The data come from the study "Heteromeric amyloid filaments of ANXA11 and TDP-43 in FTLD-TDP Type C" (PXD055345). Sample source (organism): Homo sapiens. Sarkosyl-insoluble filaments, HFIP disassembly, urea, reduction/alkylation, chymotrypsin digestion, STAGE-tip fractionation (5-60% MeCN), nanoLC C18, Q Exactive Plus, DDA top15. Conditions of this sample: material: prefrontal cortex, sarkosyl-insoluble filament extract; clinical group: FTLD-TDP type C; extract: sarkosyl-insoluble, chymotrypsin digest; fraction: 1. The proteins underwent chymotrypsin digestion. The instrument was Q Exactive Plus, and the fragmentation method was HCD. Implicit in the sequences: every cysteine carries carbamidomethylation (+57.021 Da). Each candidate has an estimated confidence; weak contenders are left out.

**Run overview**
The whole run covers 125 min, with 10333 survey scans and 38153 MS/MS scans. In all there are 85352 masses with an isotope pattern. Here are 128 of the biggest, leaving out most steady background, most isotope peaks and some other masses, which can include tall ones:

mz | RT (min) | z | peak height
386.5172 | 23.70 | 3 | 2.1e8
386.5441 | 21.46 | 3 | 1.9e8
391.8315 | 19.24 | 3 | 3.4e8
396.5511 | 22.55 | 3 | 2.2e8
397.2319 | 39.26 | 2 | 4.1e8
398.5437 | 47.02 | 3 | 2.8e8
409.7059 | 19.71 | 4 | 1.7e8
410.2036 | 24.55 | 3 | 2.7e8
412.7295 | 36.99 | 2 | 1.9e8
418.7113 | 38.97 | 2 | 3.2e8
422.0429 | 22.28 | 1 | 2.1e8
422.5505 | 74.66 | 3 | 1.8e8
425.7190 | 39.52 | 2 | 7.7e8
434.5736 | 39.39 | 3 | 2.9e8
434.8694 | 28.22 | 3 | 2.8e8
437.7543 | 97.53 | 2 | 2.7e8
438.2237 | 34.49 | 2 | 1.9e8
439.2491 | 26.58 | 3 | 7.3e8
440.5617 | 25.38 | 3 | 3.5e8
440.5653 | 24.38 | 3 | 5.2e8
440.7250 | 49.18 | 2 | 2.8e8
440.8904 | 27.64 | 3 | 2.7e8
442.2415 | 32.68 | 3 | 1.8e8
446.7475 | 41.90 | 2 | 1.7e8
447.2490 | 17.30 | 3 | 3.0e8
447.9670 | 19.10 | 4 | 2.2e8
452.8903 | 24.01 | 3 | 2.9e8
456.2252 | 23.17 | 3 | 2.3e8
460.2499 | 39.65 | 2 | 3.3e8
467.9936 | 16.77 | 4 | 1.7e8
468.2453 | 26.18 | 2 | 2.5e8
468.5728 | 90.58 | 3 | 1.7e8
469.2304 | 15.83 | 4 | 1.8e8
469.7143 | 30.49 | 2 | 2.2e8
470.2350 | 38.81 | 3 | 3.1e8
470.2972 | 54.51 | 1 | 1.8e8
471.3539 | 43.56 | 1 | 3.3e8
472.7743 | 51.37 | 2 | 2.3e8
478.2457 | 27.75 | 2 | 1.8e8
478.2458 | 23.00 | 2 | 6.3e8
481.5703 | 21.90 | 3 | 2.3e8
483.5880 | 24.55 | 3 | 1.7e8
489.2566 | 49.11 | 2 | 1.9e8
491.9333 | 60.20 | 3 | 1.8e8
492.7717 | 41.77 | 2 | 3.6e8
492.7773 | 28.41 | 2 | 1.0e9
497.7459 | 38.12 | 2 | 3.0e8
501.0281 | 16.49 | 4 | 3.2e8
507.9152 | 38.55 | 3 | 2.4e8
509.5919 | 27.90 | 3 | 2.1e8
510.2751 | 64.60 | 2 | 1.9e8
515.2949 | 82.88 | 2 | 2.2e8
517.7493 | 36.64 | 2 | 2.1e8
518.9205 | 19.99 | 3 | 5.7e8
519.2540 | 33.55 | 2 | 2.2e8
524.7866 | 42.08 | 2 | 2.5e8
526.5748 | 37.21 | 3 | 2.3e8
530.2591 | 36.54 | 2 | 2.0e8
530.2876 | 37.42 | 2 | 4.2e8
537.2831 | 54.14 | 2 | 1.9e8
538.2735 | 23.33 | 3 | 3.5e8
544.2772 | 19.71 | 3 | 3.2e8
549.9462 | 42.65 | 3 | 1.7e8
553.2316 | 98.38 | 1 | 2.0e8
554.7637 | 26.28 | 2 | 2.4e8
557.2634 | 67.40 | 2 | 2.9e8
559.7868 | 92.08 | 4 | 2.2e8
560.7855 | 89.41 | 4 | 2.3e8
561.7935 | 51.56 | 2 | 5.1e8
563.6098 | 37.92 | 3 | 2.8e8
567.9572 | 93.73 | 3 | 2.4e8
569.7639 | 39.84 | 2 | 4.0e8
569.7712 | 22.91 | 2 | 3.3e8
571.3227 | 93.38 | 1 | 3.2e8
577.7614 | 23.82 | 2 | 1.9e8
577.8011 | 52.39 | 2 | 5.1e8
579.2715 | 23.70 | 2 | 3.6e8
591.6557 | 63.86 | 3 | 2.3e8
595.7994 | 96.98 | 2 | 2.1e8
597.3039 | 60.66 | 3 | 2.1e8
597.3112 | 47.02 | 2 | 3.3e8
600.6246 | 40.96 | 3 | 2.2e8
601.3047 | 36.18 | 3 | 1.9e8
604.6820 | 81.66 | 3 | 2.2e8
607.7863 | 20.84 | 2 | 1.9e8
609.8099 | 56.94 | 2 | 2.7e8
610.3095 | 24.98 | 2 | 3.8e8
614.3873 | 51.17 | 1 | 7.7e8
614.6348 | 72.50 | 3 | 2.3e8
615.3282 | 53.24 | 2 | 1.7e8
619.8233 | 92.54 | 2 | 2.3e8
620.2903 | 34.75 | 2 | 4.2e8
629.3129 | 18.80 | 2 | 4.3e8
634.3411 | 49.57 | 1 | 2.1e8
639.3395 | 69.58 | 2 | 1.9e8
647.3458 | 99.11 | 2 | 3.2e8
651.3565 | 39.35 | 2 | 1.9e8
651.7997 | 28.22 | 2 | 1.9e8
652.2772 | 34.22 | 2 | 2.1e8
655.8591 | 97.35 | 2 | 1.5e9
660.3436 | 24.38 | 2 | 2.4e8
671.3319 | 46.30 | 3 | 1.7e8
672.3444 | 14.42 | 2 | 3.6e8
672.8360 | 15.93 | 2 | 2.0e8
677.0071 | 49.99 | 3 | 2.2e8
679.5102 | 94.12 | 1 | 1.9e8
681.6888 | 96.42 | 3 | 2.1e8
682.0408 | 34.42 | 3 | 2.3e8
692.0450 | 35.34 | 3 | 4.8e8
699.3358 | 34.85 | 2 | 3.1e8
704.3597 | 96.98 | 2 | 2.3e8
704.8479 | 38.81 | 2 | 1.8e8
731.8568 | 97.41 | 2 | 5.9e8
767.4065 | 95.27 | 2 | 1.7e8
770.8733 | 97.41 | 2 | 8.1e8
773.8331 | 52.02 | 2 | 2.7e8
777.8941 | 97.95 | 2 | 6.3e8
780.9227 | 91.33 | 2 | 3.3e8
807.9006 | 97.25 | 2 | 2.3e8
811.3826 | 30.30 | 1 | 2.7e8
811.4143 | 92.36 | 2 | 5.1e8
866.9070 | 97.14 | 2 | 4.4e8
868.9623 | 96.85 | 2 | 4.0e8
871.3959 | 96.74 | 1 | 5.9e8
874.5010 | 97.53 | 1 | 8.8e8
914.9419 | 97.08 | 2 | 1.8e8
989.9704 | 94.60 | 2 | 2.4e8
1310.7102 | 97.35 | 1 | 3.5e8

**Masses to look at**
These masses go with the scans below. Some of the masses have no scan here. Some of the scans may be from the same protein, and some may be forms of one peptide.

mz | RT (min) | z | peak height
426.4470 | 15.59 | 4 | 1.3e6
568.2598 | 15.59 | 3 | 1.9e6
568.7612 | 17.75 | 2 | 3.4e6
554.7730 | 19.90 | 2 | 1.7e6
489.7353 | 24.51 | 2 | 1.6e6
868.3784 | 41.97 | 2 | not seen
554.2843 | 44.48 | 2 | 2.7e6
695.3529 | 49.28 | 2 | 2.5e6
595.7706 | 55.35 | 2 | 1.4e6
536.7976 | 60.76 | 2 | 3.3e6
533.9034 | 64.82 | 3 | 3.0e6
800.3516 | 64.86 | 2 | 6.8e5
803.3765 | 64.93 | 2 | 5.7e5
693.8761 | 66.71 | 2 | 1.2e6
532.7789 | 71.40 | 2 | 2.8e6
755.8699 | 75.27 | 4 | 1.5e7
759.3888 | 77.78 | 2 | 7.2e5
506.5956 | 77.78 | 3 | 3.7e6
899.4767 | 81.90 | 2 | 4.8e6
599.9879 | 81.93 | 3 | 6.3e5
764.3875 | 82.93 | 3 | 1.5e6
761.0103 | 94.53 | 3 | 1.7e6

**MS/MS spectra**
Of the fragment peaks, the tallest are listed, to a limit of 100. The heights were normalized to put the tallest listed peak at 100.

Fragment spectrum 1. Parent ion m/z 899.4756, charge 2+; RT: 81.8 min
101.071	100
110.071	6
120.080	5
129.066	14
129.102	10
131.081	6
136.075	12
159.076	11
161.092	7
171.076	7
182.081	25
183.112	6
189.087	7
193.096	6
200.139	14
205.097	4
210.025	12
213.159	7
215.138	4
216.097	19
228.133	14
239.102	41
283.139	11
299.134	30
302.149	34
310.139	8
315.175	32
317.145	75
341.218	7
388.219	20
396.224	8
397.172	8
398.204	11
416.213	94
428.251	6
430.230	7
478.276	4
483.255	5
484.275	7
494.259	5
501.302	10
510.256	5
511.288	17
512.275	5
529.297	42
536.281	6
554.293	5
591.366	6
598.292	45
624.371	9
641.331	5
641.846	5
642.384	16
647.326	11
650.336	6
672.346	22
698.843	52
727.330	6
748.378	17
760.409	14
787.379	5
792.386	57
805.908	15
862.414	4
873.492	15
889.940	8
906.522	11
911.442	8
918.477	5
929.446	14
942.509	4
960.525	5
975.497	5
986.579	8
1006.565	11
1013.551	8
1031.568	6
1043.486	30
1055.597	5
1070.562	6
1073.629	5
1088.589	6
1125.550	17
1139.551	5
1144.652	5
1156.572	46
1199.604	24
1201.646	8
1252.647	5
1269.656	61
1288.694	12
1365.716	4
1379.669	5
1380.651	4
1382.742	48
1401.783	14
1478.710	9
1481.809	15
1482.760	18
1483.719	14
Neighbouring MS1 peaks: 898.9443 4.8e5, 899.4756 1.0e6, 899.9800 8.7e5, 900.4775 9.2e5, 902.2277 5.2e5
Suggested sequence: TSQVIILNHPGQISAGY (confidence 99%)
Protein: Elongation factor 1-alpha 2 (EEF1A2, Q05639)
Interpreted peaks: Q immonium = 101.071 | b4 = 416.213 | b3 = 317.145 | y12 = 1269.656 | y8 = 792.386 | y13 = 1382.742 | y11 = 1156.572 | b5 = 529.297 | y2 = 239.102 | y10 = 1043.486 | b3-H2O = 299.134 | y1 = 182.081 | a4 = 388.219 | internal SQ = 216.097 | b5-H2O = 511.288 | b6 = 642.384 | y14 = 1481.809 | y9 = 929.446 | internal QV = 228.133 | internal AG = 129.066 | internal QV-CO = 200.139 | b13 = 1401.783 | Y immonium = 136.075 | b12 = 1288.694 | b4-H2O = 398.204 | b9 = 1006.565 | internal PGQ = 283.139 | internal SA = 159.076 | a5 = 501.302 | b6-H2O = 624.371 | y4 = 397.172 | y3 = 310.139 | y9-H2O = 911.442 | internal PGQI = 396.224 | b2 = 189.087 | b2-H2O = 171.076 | internal QVI = 341.218 | a2 = 161.092 | internal VI = 213.159 | internal SA-CO = 131.081 | internal SQVI = 428.251 | H immonium = 110.071 | internal PGQIS = 483.255 | internal PGQISA = 554.293 | b5-NH3 = 512.275 | y11-NH3 = 1139.551 | y5 = 510.256 | internal ILNH = 478.276 | y13-NH3 = 1365.716

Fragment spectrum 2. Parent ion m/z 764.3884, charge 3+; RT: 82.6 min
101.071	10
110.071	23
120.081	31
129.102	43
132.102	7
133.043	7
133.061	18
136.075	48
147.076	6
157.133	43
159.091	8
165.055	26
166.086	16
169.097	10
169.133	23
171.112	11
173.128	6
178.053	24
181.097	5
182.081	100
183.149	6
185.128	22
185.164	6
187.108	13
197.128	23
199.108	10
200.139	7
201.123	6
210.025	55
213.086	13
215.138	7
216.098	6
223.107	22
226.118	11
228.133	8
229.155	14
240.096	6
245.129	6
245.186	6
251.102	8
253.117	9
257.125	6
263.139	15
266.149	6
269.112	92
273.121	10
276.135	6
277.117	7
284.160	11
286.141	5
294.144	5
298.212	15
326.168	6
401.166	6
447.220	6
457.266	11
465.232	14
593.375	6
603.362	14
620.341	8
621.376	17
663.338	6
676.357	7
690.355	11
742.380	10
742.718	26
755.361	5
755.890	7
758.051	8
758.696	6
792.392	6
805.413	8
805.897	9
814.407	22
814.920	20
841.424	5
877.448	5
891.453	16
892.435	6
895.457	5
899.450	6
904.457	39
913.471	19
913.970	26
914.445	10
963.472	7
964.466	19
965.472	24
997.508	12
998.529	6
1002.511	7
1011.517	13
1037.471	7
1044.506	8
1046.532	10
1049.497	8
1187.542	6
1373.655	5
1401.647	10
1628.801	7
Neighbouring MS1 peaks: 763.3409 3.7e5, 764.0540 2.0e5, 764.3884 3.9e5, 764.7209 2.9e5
Suggested sequence: AILVSHPPTPNDHFTPTPVSY picked at isotope +1 (confidence 90%)
Protein: Glutamate receptor ionotropic, NMDA 1 (GRIN1, Q05586)
Interpreted peaks: y1 = 182.081 | y2 = 269.112 | Y immonium = 136.075 | a2 = 157.133 | b17-H2O^2 = 904.457 | F immonium = 120.081 | b17^2 13C = 913.970 | H immonium = 110.071 | internal PV = 197.128 | internal PV-CO = 169.133 | b15^2 = 814.407 | b2 = 185.128 | b17^2 = 913.471 | b6 = 621.376 | b3 = 298.212 | y4 = 465.232 | b6-H2O = 603.362 | internal VS = 187.108 | b19^2 = 1011.517 | internal PVS = 284.160 | b13^2 = 690.355 | internal PT-CO = 171.112 | internal PT = 199.108 | b20-NH3^2 = 1046.532 | internal VS-H2O = 169.097 | b15-NH3^2 = 805.897 | b15-H2O^2 = 805.413 | prec-H2O^3 = 758.051 | y2-H2O = 251.102 | y19-H2O^2 = 1044.506 | b19-H2O^2 = 1002.511 | y6 = 663.338 | internal PVS-H2O = 266.149 | a6 = 593.375 | y4-H2O = 447.220 | internal PT-H2O = 181.097

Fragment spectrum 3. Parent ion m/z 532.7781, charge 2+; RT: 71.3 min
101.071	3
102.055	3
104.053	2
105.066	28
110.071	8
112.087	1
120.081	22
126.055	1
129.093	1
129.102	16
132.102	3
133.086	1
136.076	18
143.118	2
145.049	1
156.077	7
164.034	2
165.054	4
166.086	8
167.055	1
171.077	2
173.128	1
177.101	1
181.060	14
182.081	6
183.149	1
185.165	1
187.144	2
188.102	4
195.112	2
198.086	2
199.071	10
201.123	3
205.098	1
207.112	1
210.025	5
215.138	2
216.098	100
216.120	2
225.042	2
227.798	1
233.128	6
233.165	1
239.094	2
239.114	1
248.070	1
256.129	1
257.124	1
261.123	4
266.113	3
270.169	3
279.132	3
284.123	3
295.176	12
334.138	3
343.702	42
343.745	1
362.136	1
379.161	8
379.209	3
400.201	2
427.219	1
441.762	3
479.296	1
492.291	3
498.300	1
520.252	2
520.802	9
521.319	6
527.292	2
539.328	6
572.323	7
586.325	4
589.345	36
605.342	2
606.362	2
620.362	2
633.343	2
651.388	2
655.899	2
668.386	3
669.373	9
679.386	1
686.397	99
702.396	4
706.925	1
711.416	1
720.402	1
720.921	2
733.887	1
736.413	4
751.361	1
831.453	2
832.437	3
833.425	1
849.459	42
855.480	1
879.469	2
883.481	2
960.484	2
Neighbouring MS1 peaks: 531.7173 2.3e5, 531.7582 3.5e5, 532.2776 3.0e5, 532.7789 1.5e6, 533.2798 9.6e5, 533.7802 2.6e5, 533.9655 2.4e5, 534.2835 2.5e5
Suggested sequence: SQYPPLGRF (confidence 99%)
Protein: Elongation factor 1-alpha 2 (EEF1A2, Q05639)
Interpreted peaks: b2 = 216.098 | y6 = 686.397 | y6^2 = 343.702 | y7 = 849.459 | y5 = 589.345 | F immonium = 120.081 | Y immonium = 136.076 | y5^2 = 295.176 | b2-NH3 = 199.071 | y6-NH3 = 669.373 | y1 = 166.086 | b3 = 379.161 | y5-NH3 = 572.323 | internal YP-CO = 233.128 | internal PPLGR = 521.319 | a2 = 188.102 | internal YP = 261.123 | y4 = 492.291 | y3 = 379.209 | y7-NH3 = 832.437 | Q immonium = 101.071 | y8-NH3 = 960.484 | b2-H2O = 198.086 | internal PP = 195.112 | b3-NH3 = 362.136 | R-NH3 immonium = 112.087

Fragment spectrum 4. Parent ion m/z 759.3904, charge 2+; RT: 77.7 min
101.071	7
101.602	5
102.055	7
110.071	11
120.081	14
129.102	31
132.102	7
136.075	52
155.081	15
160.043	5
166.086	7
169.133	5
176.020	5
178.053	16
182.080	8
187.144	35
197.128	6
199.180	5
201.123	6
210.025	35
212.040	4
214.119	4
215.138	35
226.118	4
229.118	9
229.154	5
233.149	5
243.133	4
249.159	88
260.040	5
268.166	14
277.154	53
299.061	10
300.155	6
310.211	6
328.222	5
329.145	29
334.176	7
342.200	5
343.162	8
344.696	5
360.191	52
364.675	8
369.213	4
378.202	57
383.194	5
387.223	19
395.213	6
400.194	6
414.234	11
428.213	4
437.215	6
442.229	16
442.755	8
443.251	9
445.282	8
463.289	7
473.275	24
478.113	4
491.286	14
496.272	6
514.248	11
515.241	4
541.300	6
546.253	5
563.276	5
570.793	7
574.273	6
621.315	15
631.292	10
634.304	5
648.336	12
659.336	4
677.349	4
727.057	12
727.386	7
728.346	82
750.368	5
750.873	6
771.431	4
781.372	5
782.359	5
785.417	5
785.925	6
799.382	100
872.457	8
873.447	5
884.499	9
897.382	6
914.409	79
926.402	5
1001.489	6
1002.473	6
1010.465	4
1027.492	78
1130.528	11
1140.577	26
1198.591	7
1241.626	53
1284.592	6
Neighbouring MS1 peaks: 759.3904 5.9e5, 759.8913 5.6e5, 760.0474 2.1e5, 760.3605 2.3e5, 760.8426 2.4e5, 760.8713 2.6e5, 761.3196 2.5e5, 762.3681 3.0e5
Suggested sequence: YITIIDAPGHRDF (confidence 99%)
Protein: Elongation factor 1-alpha 2 (EEF1A2, Q05639)
Interpreted peaks: y7 = 799.382 | a2 = 249.159 | y6 = 728.346 | y8 = 914.409 | y9 = 1027.492 | b3 = 378.202 | y11 = 1241.626 | b2 = 277.154 | b3-H2O = 360.191 | Y immonium = 136.075 | internal IT-CO = 187.144 | internal IT = 215.138 | y10 = 1140.577 | b4-H2O = 473.275 | internal PG = 155.081 | y11^2 = 621.315 | b4 = 491.286 | F immonium = 120.081 | y9^2 = 514.248 | H immonium = 110.071 | y5 = 631.292 | internal ID = 229.118 | internal TIID = 443.251 | y6^2 = 364.675 | y1 = 166.086 | y10^2 = 570.793 | a4 = 463.289 | prec-NH3^2 = 750.873 | internal IT-H2O = 197.128 | internal ID-CO = 201.123 | y4 = 574.273 | y7^2 = 400.194 | y8-NH3 = 897.382 | internal ITI-H2O = 310.211 | y3 = 437.215 | internal IDA = 300.155 | internal IID = 342.200 | y7-H2O = 781.372 | y7-NH3 = 782.359 | internal ITI = 328.222 | y9-NH3 = 1010.465 | internal APG = 226.118

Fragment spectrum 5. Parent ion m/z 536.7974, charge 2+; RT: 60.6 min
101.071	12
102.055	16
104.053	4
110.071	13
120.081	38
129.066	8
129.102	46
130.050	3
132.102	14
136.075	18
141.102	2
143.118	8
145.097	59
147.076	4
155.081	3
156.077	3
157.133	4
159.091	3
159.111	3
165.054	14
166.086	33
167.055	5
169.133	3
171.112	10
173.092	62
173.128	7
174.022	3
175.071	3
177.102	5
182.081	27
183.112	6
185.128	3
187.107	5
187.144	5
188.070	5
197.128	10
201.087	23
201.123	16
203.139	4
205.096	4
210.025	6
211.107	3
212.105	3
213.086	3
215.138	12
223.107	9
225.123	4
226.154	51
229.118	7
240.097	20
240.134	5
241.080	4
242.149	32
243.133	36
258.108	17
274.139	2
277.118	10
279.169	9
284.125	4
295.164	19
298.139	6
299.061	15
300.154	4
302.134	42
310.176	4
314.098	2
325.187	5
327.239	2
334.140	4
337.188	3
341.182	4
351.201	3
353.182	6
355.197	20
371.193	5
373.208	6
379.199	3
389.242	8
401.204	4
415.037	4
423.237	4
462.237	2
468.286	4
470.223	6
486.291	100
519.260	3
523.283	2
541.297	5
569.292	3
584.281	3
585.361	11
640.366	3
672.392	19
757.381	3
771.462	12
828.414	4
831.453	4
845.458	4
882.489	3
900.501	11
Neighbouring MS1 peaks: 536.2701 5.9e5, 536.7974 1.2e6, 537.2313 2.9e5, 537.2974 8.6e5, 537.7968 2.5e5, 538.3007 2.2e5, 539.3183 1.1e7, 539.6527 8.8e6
Suggested sequence: TAEVSVPKEL (confidence 99%)
Protein: Leukotriene A-4 hydrolase (LTA4H, P09960)
Interpreted peaks: y4 = 486.291 | b2 = 173.092 | a2 = 145.097 | b3 = 302.134 | y2-H2O = 243.133 | internal PKE = 355.197 | y6 = 672.392 | E immonium = 102.055 | y1 = 132.102 | y7 = 771.462 | y5 = 585.361 | y8 = 900.501 | y3 = 389.242 | a4 = 373.208 | b5-H2O = 470.223 | internal AEV = 300.154 | y4-H2O = 468.286 | b3-H2O = 284.125 | b4 = 401.204 | b2-H2O = 155.081 | y8-H2O = 882.489 | internal PKE-H2O = 337.188 | b6-H2O = 569.292 | a3 = 274.139

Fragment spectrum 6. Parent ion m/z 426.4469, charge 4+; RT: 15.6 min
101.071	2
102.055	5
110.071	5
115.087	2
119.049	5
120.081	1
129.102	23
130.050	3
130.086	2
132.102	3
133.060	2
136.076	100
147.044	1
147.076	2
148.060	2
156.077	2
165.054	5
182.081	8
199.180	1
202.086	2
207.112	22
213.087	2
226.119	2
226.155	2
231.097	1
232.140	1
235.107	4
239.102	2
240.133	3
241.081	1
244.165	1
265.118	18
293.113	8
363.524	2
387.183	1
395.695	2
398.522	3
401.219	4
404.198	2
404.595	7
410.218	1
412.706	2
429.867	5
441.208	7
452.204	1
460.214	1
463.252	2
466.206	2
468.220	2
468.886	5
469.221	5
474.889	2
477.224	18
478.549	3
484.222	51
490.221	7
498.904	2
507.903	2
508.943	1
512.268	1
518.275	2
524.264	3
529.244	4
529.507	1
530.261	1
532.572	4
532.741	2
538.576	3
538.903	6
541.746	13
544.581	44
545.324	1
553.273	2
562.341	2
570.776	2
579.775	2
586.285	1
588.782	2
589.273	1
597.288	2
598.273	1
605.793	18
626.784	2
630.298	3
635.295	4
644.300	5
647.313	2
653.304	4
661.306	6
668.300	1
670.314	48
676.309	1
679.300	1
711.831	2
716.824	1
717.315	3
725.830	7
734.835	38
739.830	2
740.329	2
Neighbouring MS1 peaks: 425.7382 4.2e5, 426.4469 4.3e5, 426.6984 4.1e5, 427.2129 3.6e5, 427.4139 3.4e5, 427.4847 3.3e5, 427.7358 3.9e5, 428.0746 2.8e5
Suggested sequence: AYEEKEERDRASGY (confidence 99%)
Protein: Chromobox protein homolog 7 (CBX7, O95931)
Interpreted peaks: Y immonium = 136.076 | y11^2 = 670.314 | y13^3 = 544.581 | y12^2 = 734.835 | a2 = 207.112 | y10^2 = 605.793 | internal YE-CO = 265.118 | y8^2 = 477.224 | y9^2 = 541.746 | internal YE = 293.113 | y1 = 182.081 | y12-H2O^2 = 725.830 | y11-H2O^2 = 661.306 | E immonium = 102.055 | b2 = 235.107 | y2 = 239.102 | y5 = 553.273 | y9-H2O^2 = 532.741 | y7^2 = 412.706 | y8-H2O^2 = 468.220 | y10^3 = 404.198 | b13^3 = 507.903 | y6 = 668.300

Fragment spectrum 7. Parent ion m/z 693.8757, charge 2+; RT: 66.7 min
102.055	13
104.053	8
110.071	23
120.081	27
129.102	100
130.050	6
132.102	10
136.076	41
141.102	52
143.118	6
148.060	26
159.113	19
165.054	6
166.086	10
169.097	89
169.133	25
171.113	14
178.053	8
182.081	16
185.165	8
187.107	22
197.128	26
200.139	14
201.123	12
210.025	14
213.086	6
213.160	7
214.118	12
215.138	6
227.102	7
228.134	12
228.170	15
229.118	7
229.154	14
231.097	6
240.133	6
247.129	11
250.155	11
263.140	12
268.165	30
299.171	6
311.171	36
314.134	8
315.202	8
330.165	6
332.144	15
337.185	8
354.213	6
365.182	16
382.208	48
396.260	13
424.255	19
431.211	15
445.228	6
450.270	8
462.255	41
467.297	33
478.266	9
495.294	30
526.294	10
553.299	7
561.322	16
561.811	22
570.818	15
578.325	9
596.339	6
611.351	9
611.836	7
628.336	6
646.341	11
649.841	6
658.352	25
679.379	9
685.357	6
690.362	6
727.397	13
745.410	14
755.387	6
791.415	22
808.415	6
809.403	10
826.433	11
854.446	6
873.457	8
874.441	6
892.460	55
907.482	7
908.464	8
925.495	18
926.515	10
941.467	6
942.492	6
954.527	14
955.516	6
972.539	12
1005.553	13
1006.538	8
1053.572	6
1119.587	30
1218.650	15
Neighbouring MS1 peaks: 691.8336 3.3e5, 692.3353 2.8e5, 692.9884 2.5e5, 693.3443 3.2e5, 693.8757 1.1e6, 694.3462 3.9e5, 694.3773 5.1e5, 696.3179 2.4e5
Suggested sequence: APVNITTEVKSVE (confidence 99%)
Protein: Elongation factor 1-alpha 2 (EEF1A2, Q05639)
Interpreted peaks: b2 = 169.097 | y8 = 892.460 | a2 = 141.102 | b4 = 382.208 | y4 = 462.255 | internal PVN = 311.171 | a5 = 467.297 | b3 = 268.165 | b5 = 495.294 | y10 = 1119.587 | internal PV = 197.128 | y1 = 148.060 | y12^2 = 658.352 | internal PV-CO = 169.133 | internal SV = 187.107 | b11-H2O^2 = 561.811 | y7 = 791.415 | internal SV-CO = 159.113 | internal PVNI = 424.255 | b9 = 925.495 | b4-NH3 = 365.182 | y5 = 561.322 | internal TTE = 332.144 | internal VK = 228.170 | internal TTEV = 431.211 | b11^2 = 570.818 | y11 = 1218.650 | internal NI-CO = 200.139 | E immonium = 102.055 | y9 = 1005.553 | internal VN = 214.118 | internal NI = 228.134 | b8 = 826.433 | y2 = 247.129 | b3-H2O = 250.155 | b8-NH3 = 809.403 | b5-NH3 = 478.266 | b12-H2O^2 = 611.351 | b6-H2O = 578.325 | b7-H2O = 679.379 | internal TTE-H2O = 314.134 | b9-NH3 = 908.464 | internal VKS = 315.202 | y2-H2O = 229.118 | b12-NH3^2 = 611.836 | b9-H2O = 907.482 | a4 = 354.213 | internal IT = 215.138 | b8-H2O = 808.415 | b6 = 596.339 | prec-NH3^2 = 685.357 | y6 = 690.362 | internal TE-H2O = 213.086 | y4-NH3 = 445.228 | y12-NH3^2 = 649.841 | internal TEV = 330.165 | y8-H2O = 874.441 | y1-H2O = 130.050 | internal TE = 231.097

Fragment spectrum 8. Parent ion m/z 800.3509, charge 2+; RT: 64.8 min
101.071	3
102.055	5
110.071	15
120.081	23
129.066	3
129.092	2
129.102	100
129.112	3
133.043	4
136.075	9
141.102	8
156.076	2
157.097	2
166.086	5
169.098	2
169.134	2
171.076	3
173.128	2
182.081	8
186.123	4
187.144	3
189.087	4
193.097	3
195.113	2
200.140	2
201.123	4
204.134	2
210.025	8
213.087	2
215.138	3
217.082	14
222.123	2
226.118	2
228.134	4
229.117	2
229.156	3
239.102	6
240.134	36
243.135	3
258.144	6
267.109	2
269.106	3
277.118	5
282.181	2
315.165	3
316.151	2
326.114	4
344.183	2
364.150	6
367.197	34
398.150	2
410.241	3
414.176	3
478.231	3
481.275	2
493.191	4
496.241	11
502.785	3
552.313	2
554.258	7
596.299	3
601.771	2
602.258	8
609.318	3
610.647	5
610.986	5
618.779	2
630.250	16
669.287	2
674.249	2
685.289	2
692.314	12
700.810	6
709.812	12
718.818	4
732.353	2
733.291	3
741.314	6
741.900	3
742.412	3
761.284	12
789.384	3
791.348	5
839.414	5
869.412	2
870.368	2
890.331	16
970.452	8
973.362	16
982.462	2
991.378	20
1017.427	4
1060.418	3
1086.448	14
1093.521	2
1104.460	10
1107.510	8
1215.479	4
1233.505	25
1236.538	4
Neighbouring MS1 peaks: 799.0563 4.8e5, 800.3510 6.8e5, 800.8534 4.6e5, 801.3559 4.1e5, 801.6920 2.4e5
Suggested sequence: TDFEHMETIEKGY (confidence 99%)
Protein: Zinc finger CCCH-type antiviral protein 1 (ZC3HAV1, Q7Z2W4)
Interpreted peaks: internal EK-H2O = 240.134 | y3 = 367.197 | b10 = 1233.505 | F immonium = 120.081 | b8 = 991.378 | b8-H2O = 973.362 | b5 = 630.250 | b7 = 890.331 | H immonium = 110.071 | b9-H2O = 1086.448 | b2 = 217.082 | y11^2 = 692.314 | b6 = 761.284 | b12^2 = 709.812 | y4 = 496.241 | b9 = 1104.460 | Y immonium = 136.075 | a5 = 602.258 | y9 = 1107.510 | y8 = 970.452 | y1 = 182.081 | y9^2 = 554.258 | y2 = 239.102 | b12-H2O^2 = 700.810 | y12-NH3^2 = 741.314 | internal EK = 258.144 | b3 = 364.150 | prec-H2O^2 = 791.348 | internal FE = 277.118 | E immonium = 102.055 | y7 = 839.414 | a2 = 189.087 | b10-H2O = 1215.479 | y10 = 1236.538 | b4 = 493.191 | internal KG = 186.123 | internal FEH = 414.176 | internal TI = 215.138 | internal IE = 243.135 | y4-H2O = 478.231 | a6 = 733.291 | internal EKG = 315.165 | y5 = 609.318 | internal HM = 269.106 | internal TI-CO = 187.144 | internal EHM = 398.150 | y10^2 = 618.779 | internal EH = 267.109 | internal ETI = 344.183

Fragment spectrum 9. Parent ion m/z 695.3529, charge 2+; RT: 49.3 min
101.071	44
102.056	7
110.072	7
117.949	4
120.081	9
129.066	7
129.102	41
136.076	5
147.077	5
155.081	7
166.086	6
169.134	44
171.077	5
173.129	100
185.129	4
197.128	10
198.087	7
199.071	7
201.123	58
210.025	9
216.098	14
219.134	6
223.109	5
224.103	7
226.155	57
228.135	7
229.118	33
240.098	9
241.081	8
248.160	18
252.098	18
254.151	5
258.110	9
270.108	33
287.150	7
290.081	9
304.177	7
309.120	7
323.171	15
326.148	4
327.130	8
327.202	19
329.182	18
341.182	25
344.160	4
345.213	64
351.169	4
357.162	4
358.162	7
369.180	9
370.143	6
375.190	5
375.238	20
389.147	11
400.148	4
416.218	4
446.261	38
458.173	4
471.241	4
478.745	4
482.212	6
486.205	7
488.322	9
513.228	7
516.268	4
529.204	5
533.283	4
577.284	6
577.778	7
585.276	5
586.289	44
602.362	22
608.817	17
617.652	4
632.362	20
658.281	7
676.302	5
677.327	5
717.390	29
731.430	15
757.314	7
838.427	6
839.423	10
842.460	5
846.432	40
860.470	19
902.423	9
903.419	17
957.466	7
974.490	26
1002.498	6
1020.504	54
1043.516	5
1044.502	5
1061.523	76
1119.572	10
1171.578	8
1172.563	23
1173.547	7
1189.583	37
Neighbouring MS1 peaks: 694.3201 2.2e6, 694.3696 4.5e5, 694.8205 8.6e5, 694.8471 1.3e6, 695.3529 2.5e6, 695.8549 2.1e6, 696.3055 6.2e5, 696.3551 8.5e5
Suggested sequence: TVQSQEDNLRSL (confidence 99%)
Protein: Leukotriene A-4 hydrolase (LTA4H, P09960)
Interpreted peaks: a2 = 173.129 | y9 = 1061.523 | b2 = 201.123 | b10^2 = 586.289 | Q immonium = 101.071 | y7 = 846.432 | y10 = 1189.583 | y6 = 717.390 | y8 = 974.490 | y10-NH3 = 1172.563 | y5 = 602.362 | y3 = 375.238 | b3 = 329.182 | y4 = 488.322 | b10 = 1171.578 | b10-NH3^2 = 577.778 | y8-NH3 = 957.466 | E immonium = 102.056 | b10-H2O^2 = 577.284 | y2 = 219.134 | y9-NH3 = 1044.502 | y9-H2O = 1043.516 | y8-H2O^2 = 478.745 | b4 = 416.218

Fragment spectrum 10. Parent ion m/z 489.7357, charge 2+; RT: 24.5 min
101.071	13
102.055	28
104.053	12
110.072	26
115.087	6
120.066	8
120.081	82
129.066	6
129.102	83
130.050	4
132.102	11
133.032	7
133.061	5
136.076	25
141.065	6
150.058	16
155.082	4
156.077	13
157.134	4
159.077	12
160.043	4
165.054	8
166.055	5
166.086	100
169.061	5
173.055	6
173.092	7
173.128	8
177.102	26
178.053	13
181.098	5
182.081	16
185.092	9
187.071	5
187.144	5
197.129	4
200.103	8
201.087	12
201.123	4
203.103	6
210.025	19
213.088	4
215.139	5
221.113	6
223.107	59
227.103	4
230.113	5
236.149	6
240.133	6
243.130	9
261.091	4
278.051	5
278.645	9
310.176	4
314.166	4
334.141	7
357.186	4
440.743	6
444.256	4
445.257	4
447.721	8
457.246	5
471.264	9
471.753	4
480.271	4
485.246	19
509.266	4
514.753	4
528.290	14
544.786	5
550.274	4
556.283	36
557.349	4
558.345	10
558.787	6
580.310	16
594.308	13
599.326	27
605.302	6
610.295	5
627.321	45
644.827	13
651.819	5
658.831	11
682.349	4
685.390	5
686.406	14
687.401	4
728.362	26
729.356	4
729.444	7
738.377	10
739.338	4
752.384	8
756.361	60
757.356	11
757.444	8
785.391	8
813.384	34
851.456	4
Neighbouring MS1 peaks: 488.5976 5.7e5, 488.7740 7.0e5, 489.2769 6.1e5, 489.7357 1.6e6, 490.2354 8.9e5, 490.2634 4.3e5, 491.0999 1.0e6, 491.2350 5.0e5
Suggested sequence: REAQAAEGF (confidence 99%)
Protein: Chromobox protein homolog 7 (CBX7, O95931)
Interpreted peaks: y1 = 166.086 | F immonium = 120.081 | b7 = 756.361 | y2 = 223.107 | b6 = 627.321 | b5 = 556.283 | b8 = 813.384 | E immonium = 102.055 | a6 = 599.326 | a7 = 728.362 | b4 = 485.246 | a5 = 528.290 | Q immonium = 101.071 | b4^2 = 243.130 | b5^2 = 278.645 | a8 = 785.391 | y3-H2O = 334.141 | b6-NH3 = 610.295 | b6^2 = 314.166 | b7-NH3 = 739.338 | b3 = 357.186

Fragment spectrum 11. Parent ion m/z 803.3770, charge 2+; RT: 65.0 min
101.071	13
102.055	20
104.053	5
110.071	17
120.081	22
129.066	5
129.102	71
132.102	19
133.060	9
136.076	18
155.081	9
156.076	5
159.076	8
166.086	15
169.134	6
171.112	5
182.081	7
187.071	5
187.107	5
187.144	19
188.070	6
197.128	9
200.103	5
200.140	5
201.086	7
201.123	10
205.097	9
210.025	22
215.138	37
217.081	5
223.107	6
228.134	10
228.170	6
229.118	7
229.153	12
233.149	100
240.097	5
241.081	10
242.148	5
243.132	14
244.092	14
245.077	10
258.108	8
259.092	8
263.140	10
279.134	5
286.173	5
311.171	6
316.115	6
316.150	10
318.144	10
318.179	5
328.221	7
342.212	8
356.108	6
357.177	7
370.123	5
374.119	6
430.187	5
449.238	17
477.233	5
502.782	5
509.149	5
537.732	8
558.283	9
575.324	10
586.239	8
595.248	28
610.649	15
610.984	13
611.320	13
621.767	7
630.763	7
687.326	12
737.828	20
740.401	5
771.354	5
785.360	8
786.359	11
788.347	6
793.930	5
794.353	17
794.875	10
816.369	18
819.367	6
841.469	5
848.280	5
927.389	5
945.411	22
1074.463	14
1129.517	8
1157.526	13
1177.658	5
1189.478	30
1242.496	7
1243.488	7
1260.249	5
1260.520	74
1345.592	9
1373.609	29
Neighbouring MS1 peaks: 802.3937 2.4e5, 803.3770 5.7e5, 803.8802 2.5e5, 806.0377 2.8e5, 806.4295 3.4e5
Suggested sequence: KVNSEEEEEDALTL (confidence 99%)
Protein: Glutamate receptor ionotropic, NMDA 1 (GRIN1, Q05586)
Interpreted peaks: y2 = 233.149 | b11 = 1260.520 | y2-H2O = 215.138 | b10 = 1189.478 | b12 = 1373.609 | b10^2 = 595.248 | b8 = 945.411 | b13^2 = 737.828 | E immonium = 102.055 | y1 = 132.102 | b7 = 816.369 | b9 = 1074.463 | b6 = 687.326 | prec-NH3^2 = 794.875 | internal ED = 245.077 | internal EE-H2O = 241.081 | b5 = 558.283 | b10-H2O^2 = 586.239 | internal EE = 259.092 | internal DA-CO = 159.076 | b9^2 = 537.732 | b3 = 342.212 | b11-NH3 = 1243.488 | b11^2 = 630.763 | y3-H2O = 328.221 | b11-H2O = 1242.496 | b11-H2O^2 = 621.767 | internal EED = 374.119 | b2 = 228.170 | internal EDA = 316.115 | internal EED-H2O = 356.108 | internal SE = 217.081 | internal DA = 187.071 | b8-H2O = 927.389 | internal ALT = 286.173

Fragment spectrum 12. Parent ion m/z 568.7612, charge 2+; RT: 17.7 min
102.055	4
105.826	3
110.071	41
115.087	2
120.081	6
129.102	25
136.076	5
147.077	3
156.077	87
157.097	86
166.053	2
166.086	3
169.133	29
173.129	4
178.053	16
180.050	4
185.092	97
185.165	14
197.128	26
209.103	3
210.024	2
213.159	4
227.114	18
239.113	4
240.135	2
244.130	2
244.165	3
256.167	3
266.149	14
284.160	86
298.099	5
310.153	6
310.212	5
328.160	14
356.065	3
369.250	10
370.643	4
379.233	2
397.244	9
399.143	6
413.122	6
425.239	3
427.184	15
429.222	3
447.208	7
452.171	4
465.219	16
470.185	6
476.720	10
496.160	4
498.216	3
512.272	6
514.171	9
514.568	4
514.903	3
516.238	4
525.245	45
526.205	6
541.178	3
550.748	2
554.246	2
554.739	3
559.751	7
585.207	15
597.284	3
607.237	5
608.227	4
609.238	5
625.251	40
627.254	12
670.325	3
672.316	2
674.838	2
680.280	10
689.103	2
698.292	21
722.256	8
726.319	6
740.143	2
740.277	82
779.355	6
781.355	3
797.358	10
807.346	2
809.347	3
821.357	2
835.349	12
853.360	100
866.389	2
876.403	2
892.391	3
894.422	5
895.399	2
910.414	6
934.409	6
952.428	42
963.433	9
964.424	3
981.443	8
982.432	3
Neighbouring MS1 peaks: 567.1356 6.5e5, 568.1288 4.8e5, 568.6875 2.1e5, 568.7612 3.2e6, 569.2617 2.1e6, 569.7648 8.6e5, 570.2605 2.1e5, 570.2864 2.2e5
Suggested sequence: SPVIDCHTAH (confidence 99%)
Protein: Elongation factor 1-alpha 2 (EEF1A2, Q05639)
Interpreted peaks: y7 = 853.360 | b2 = 185.092 | y1 = 156.077 | a2 = 157.097 | b3 = 284.160 | y6 = 740.277 | y9^2 = 525.245 | y8 = 952.428 | H immonium = 110.071 | y5 = 625.251 | internal PV-CO = 169.133 | internal PV = 197.128 | y2 = 227.114 | y4 = 465.219 | y7^2 = 427.184 | b3-H2O = 266.149 | y3 = 328.160 | internal VI-CO = 185.165 | y7-H2O = 835.349 | a4 = 369.250 | y8^2 = 476.720 | b4 = 397.244 | internal DCHT = 514.171 | b9-H2O = 963.433 | b9 = 981.443 | y4-H2O = 447.208 | prec-H2O^2 = 559.751 | internal DCH = 413.122 | internal IDCH = 526.205 | internal CHTA = 470.185 | internal CHT = 399.143 | y3-H2O = 310.153 | b5 = 512.272 | b8 = 910.414 | y5-H2O = 607.237 | internal CH = 298.099 | internal PVI = 310.212 | y6^2 = 370.643 | internal HT = 239.113 | internal VI = 213.159 | y9-H2O^2 = 516.238 | b8-H2O = 892.391 | y2-H2O = 209.103 | a3 = 256.167 | internal PVID = 425.239 | b4-H2O = 379.233

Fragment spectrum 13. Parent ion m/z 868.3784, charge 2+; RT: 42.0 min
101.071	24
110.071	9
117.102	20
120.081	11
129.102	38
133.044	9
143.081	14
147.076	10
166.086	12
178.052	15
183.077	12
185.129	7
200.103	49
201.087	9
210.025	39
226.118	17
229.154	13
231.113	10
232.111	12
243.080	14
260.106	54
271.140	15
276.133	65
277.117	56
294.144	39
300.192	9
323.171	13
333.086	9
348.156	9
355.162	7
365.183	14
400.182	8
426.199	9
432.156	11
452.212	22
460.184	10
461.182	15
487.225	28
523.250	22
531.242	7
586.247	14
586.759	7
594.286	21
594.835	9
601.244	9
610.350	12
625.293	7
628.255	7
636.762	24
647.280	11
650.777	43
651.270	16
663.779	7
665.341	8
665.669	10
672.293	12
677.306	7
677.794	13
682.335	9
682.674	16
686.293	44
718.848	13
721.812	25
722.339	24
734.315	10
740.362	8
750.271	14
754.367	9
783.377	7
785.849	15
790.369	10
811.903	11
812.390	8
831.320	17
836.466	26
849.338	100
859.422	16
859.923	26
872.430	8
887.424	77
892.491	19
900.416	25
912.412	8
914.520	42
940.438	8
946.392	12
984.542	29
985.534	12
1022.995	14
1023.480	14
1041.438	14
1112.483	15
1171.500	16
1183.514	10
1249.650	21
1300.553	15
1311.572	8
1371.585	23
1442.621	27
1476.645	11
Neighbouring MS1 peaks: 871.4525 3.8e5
Suggested sequence: VCGDSKSDPPQEAAQF (confidence 99%)
Protein: Elongation factor 1-alpha 2 (EEF1A2, Q05639)
Interpreted peaks: b8 = 849.338 | y8 = 887.424 | y2-H2O = 276.133 | y2-NH3 = 277.117 | b2 = 260.106 | b13^2 = 686.293 | b12^2 = 650.777 | y2 = 294.144 | b14 = 1442.621 | b14^2 = 721.812 | Q immonium = 101.071 | b13 = 1371.585 | internal PPQE = 452.212 | internal PPQEA = 523.250 | internal PPQEAA = 594.286 | b8-H2O = 831.320 | b11 = 1171.500 | b12 = 1300.553 | b15^2 = 785.849 | internal AAQ = 271.140 | b11^2 = 586.247 | y3 = 365.183 | internal PPQ = 323.171 | a2 = 232.111 | y1 = 166.086 | b9 = 946.392 | y14 = 1476.645 | b4 = 432.156 | b6 = 647.280 | F immonium = 120.081 | b7 = 734.315 | y7 = 790.369 | y3-NH3 = 348.156 | internal CGD = 333.086 | internal PQEA = 426.199 | C(cam) immonium = 133.044 | internal QEAA = 400.182 | internal PQEAAQ = 625.293 | internal PQE = 355.162

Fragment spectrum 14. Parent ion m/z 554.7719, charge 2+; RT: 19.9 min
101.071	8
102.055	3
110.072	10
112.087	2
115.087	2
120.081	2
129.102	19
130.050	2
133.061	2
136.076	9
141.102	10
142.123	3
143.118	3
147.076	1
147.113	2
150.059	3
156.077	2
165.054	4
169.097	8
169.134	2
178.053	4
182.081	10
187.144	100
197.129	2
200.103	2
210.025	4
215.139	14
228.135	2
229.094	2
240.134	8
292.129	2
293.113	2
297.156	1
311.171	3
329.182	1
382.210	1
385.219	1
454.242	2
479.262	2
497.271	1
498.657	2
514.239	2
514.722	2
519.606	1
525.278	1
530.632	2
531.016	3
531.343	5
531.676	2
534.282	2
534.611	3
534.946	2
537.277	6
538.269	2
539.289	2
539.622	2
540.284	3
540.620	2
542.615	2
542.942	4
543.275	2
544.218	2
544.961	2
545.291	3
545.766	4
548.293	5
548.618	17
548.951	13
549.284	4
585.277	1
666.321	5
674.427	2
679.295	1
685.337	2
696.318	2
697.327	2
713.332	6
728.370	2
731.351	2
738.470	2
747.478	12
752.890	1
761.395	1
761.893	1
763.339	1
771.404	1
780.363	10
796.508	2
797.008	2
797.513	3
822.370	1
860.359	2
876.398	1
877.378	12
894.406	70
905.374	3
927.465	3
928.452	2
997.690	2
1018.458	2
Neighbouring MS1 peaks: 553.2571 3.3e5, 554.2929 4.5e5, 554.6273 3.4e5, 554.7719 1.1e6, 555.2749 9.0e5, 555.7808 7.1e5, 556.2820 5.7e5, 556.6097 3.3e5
Suggested sequence: TINNERAQY (confidence 99%)
Protein: Glutamate receptor ionotropic, NMDA 1 (GRIN1, Q05586)
Interpreted peaks: a2 = 187.144 | y7 = 894.406 | b2 = 215.139 | y7-NH3 = 877.378 | y6 = 780.363 | y1 = 182.081 | Y immonium = 136.076 | Q immonium = 101.071 | y4 = 537.277 | y5 = 666.321 | prec-H2O^2 = 545.766 | E immonium = 102.055 | b3-H2O = 311.171 | b8 = 927.465 | b6 = 728.370 | b2-H2O = 197.129 | y2-NH3 = 293.113 | internal NN = 229.094 | internal NNER = 514.239 | y2-H2O = 292.129 | R-NH3 immonium = 112.087 | internal AQ = 200.103 | internal IN = 228.135 | b3 = 329.182 | y7-H2O = 876.398 | y6-NH3 = 763.339

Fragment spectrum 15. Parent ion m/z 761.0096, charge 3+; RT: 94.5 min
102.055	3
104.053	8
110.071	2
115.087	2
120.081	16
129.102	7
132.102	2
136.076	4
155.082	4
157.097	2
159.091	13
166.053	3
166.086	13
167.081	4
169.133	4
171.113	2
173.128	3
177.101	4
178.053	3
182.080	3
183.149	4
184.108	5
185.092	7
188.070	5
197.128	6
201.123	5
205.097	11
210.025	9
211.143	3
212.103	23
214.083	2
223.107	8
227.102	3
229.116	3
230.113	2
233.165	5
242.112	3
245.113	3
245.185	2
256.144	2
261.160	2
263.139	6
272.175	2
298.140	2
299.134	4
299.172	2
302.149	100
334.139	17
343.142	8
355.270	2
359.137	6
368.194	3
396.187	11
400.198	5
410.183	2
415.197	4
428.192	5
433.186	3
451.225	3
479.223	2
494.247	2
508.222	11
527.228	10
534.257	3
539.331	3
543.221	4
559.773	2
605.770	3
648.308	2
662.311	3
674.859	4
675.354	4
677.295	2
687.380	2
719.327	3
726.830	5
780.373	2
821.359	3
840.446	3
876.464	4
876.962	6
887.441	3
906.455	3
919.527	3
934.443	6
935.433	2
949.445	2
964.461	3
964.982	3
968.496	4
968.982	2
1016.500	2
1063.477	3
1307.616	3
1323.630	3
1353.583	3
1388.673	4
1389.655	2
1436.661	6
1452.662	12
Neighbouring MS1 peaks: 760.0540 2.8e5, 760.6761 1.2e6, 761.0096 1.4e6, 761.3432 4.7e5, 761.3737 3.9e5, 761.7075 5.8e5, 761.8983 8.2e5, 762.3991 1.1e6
Suggested sequence: VPISGWHGDNM(ox)LEPSPNMPW picked at isotope +1 (confidence 75%); alternatively VPISGWHGDNM(ox)LEPSPN(deam)MPW (confidence 10%)
Deamidation and a 13C precursor both add about 1 Da.
Protein: Elongation factor 1-alpha 2 (EEF1A2, Q05639)
Interpreted peaks for the leading candidate: y2 = 302.149 | W immonium = 159.091 | b13 = 1452.662 | y1 = 205.097 | internal PSPN = 396.187 | internal PSPNM = 527.228 | internal PNM = 343.142 | M immonium = 104.053 | b2 = 197.128 | b13^2 = 726.830 | a2 = 169.133 | internal SPN = 299.134 | b12 = 1323.630 | b11^2 = 605.770 | y3 = 433.186 | b12^2 = 662.311 | b10 = 1063.477 | E immonium = 102.055 | b9 = 949.445 | H immonium = 110.071

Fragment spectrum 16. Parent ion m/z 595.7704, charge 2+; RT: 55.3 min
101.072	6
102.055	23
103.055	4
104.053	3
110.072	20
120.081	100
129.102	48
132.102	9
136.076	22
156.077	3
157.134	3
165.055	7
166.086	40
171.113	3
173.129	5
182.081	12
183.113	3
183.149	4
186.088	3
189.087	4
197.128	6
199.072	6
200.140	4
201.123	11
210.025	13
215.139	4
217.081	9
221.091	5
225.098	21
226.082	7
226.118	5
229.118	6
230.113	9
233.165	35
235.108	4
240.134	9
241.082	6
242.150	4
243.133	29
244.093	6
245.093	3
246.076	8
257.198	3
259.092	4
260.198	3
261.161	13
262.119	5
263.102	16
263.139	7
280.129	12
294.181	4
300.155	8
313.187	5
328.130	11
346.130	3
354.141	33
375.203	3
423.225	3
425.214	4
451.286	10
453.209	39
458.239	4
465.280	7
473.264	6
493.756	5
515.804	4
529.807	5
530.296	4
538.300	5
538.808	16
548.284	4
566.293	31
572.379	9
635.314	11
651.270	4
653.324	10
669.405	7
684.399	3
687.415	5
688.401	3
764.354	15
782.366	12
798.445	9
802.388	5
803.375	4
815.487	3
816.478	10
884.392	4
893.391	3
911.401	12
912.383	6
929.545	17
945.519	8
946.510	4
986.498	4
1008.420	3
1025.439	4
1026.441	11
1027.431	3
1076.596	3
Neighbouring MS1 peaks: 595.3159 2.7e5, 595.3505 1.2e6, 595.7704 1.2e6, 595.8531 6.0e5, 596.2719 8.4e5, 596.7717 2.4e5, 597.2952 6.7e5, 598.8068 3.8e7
Suggested sequence: SHEVLSEENF (confidence 99%)
Protein: Zinc finger CCCH-type antiviral protein 1 (ZC3HAV1, Q7Z2W4)
Interpreted peaks: F immonium = 120.081 | y1 = 166.086 | b4 = 453.209 | b3 = 354.141 | b5 = 566.293 | E immonium = 102.055 | b2 = 225.098 | H immonium = 110.072 | y2-NH3 = 263.102 | b7-H2O = 764.354 | b7 = 782.366 | b8 = 911.401 | y2 = 280.129 | b6-H2O = 635.314 | b6 = 653.324 | y2-H2O = 262.119 | a5 = 538.300 | b5-H2O = 548.284 | a4 = 425.214 | b9-NH3 = 1008.420 | b8-H2O = 893.391

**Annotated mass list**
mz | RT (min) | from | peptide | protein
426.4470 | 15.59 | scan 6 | AYEEKEERDRASGY | CBX7
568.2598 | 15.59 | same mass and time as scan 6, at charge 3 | AYEEKEERDRASGY | CBX7
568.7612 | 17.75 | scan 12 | SPVIDCHTAH | EEF1A2
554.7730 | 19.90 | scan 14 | TINNERAQY | GRIN1
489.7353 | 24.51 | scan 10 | REAQAAEGF | CBX7
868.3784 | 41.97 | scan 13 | VCGDSKSDPPQEAAQF | EEF1A2
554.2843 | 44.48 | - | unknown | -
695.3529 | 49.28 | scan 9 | TVQSQEDNLRSL | LTA4H
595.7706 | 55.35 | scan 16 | SHEVLSEENF | ZC3HAV1
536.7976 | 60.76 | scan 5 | TAEVSVPKEL | LTA4H
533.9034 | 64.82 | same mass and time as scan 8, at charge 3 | TDFEHMETIEKGY | ZC3HAV1
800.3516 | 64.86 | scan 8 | TDFEHMETIEKGY | ZC3HAV1
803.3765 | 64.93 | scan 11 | KVNSEEEEEDALTL | GRIN1
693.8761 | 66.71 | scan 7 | APVNITTEVKSVE | EEF1A2
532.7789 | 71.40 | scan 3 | SQYPPLGRF | EEF1A2
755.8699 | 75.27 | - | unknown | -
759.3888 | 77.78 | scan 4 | YITIIDAPGHRDF | EEF1A2
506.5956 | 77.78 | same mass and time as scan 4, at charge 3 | YITIIDAPGHRDF | EEF1A2
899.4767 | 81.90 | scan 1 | TSQVIILNHPGQISAGY | EEF1A2
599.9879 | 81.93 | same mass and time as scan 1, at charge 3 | TSQVIILNHPGQISAGY | EEF1A2
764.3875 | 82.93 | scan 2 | AILVSHPPTPNDHFTPTPVSY picked at isotope +1 | GRIN1
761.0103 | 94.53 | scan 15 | VPISGWHGDNM(ox)LEPSPNMPW picked at isotope +1 (uncertain) | EEF1A2

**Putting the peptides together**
- Scans 1, 3, 4, 7, 12, 13 and 15: 7 peptides of Elongation factor 1-alpha 2 (EEF1A2, Q05639). These scans cover residues 86-98, 191-210, 281-293, 325-367 and 416-424 of its 463 residues.
- Scans 2, 11 and 14: 3 peptides of Glutamate receptor ionotropic, NMDA 1 (GRIN1, Q05586). These scans cover residues 89-109, 518-526 and 590-603 of its 938 residues.
- Scans 5 and 9: 2 peptides of Leukotriene A-4 hydrolase (LTA4H, P09960). These scans cover residues 42-53 and 158-167 of its 611 residues.
- Scans 6 and 10: 2 peptides of Chromobox protein homolog 7 (CBX7, O95931). These scans cover residues 56-69 and 235-243 of its 251 residues.
- Scans 8 and 16: 2 peptides of Zinc finger CCCH-type antiviral protein 1 (ZC3HAV1, Q7Z2W4). These scans cover residues 109-118 and 547-559 of its 902 residues.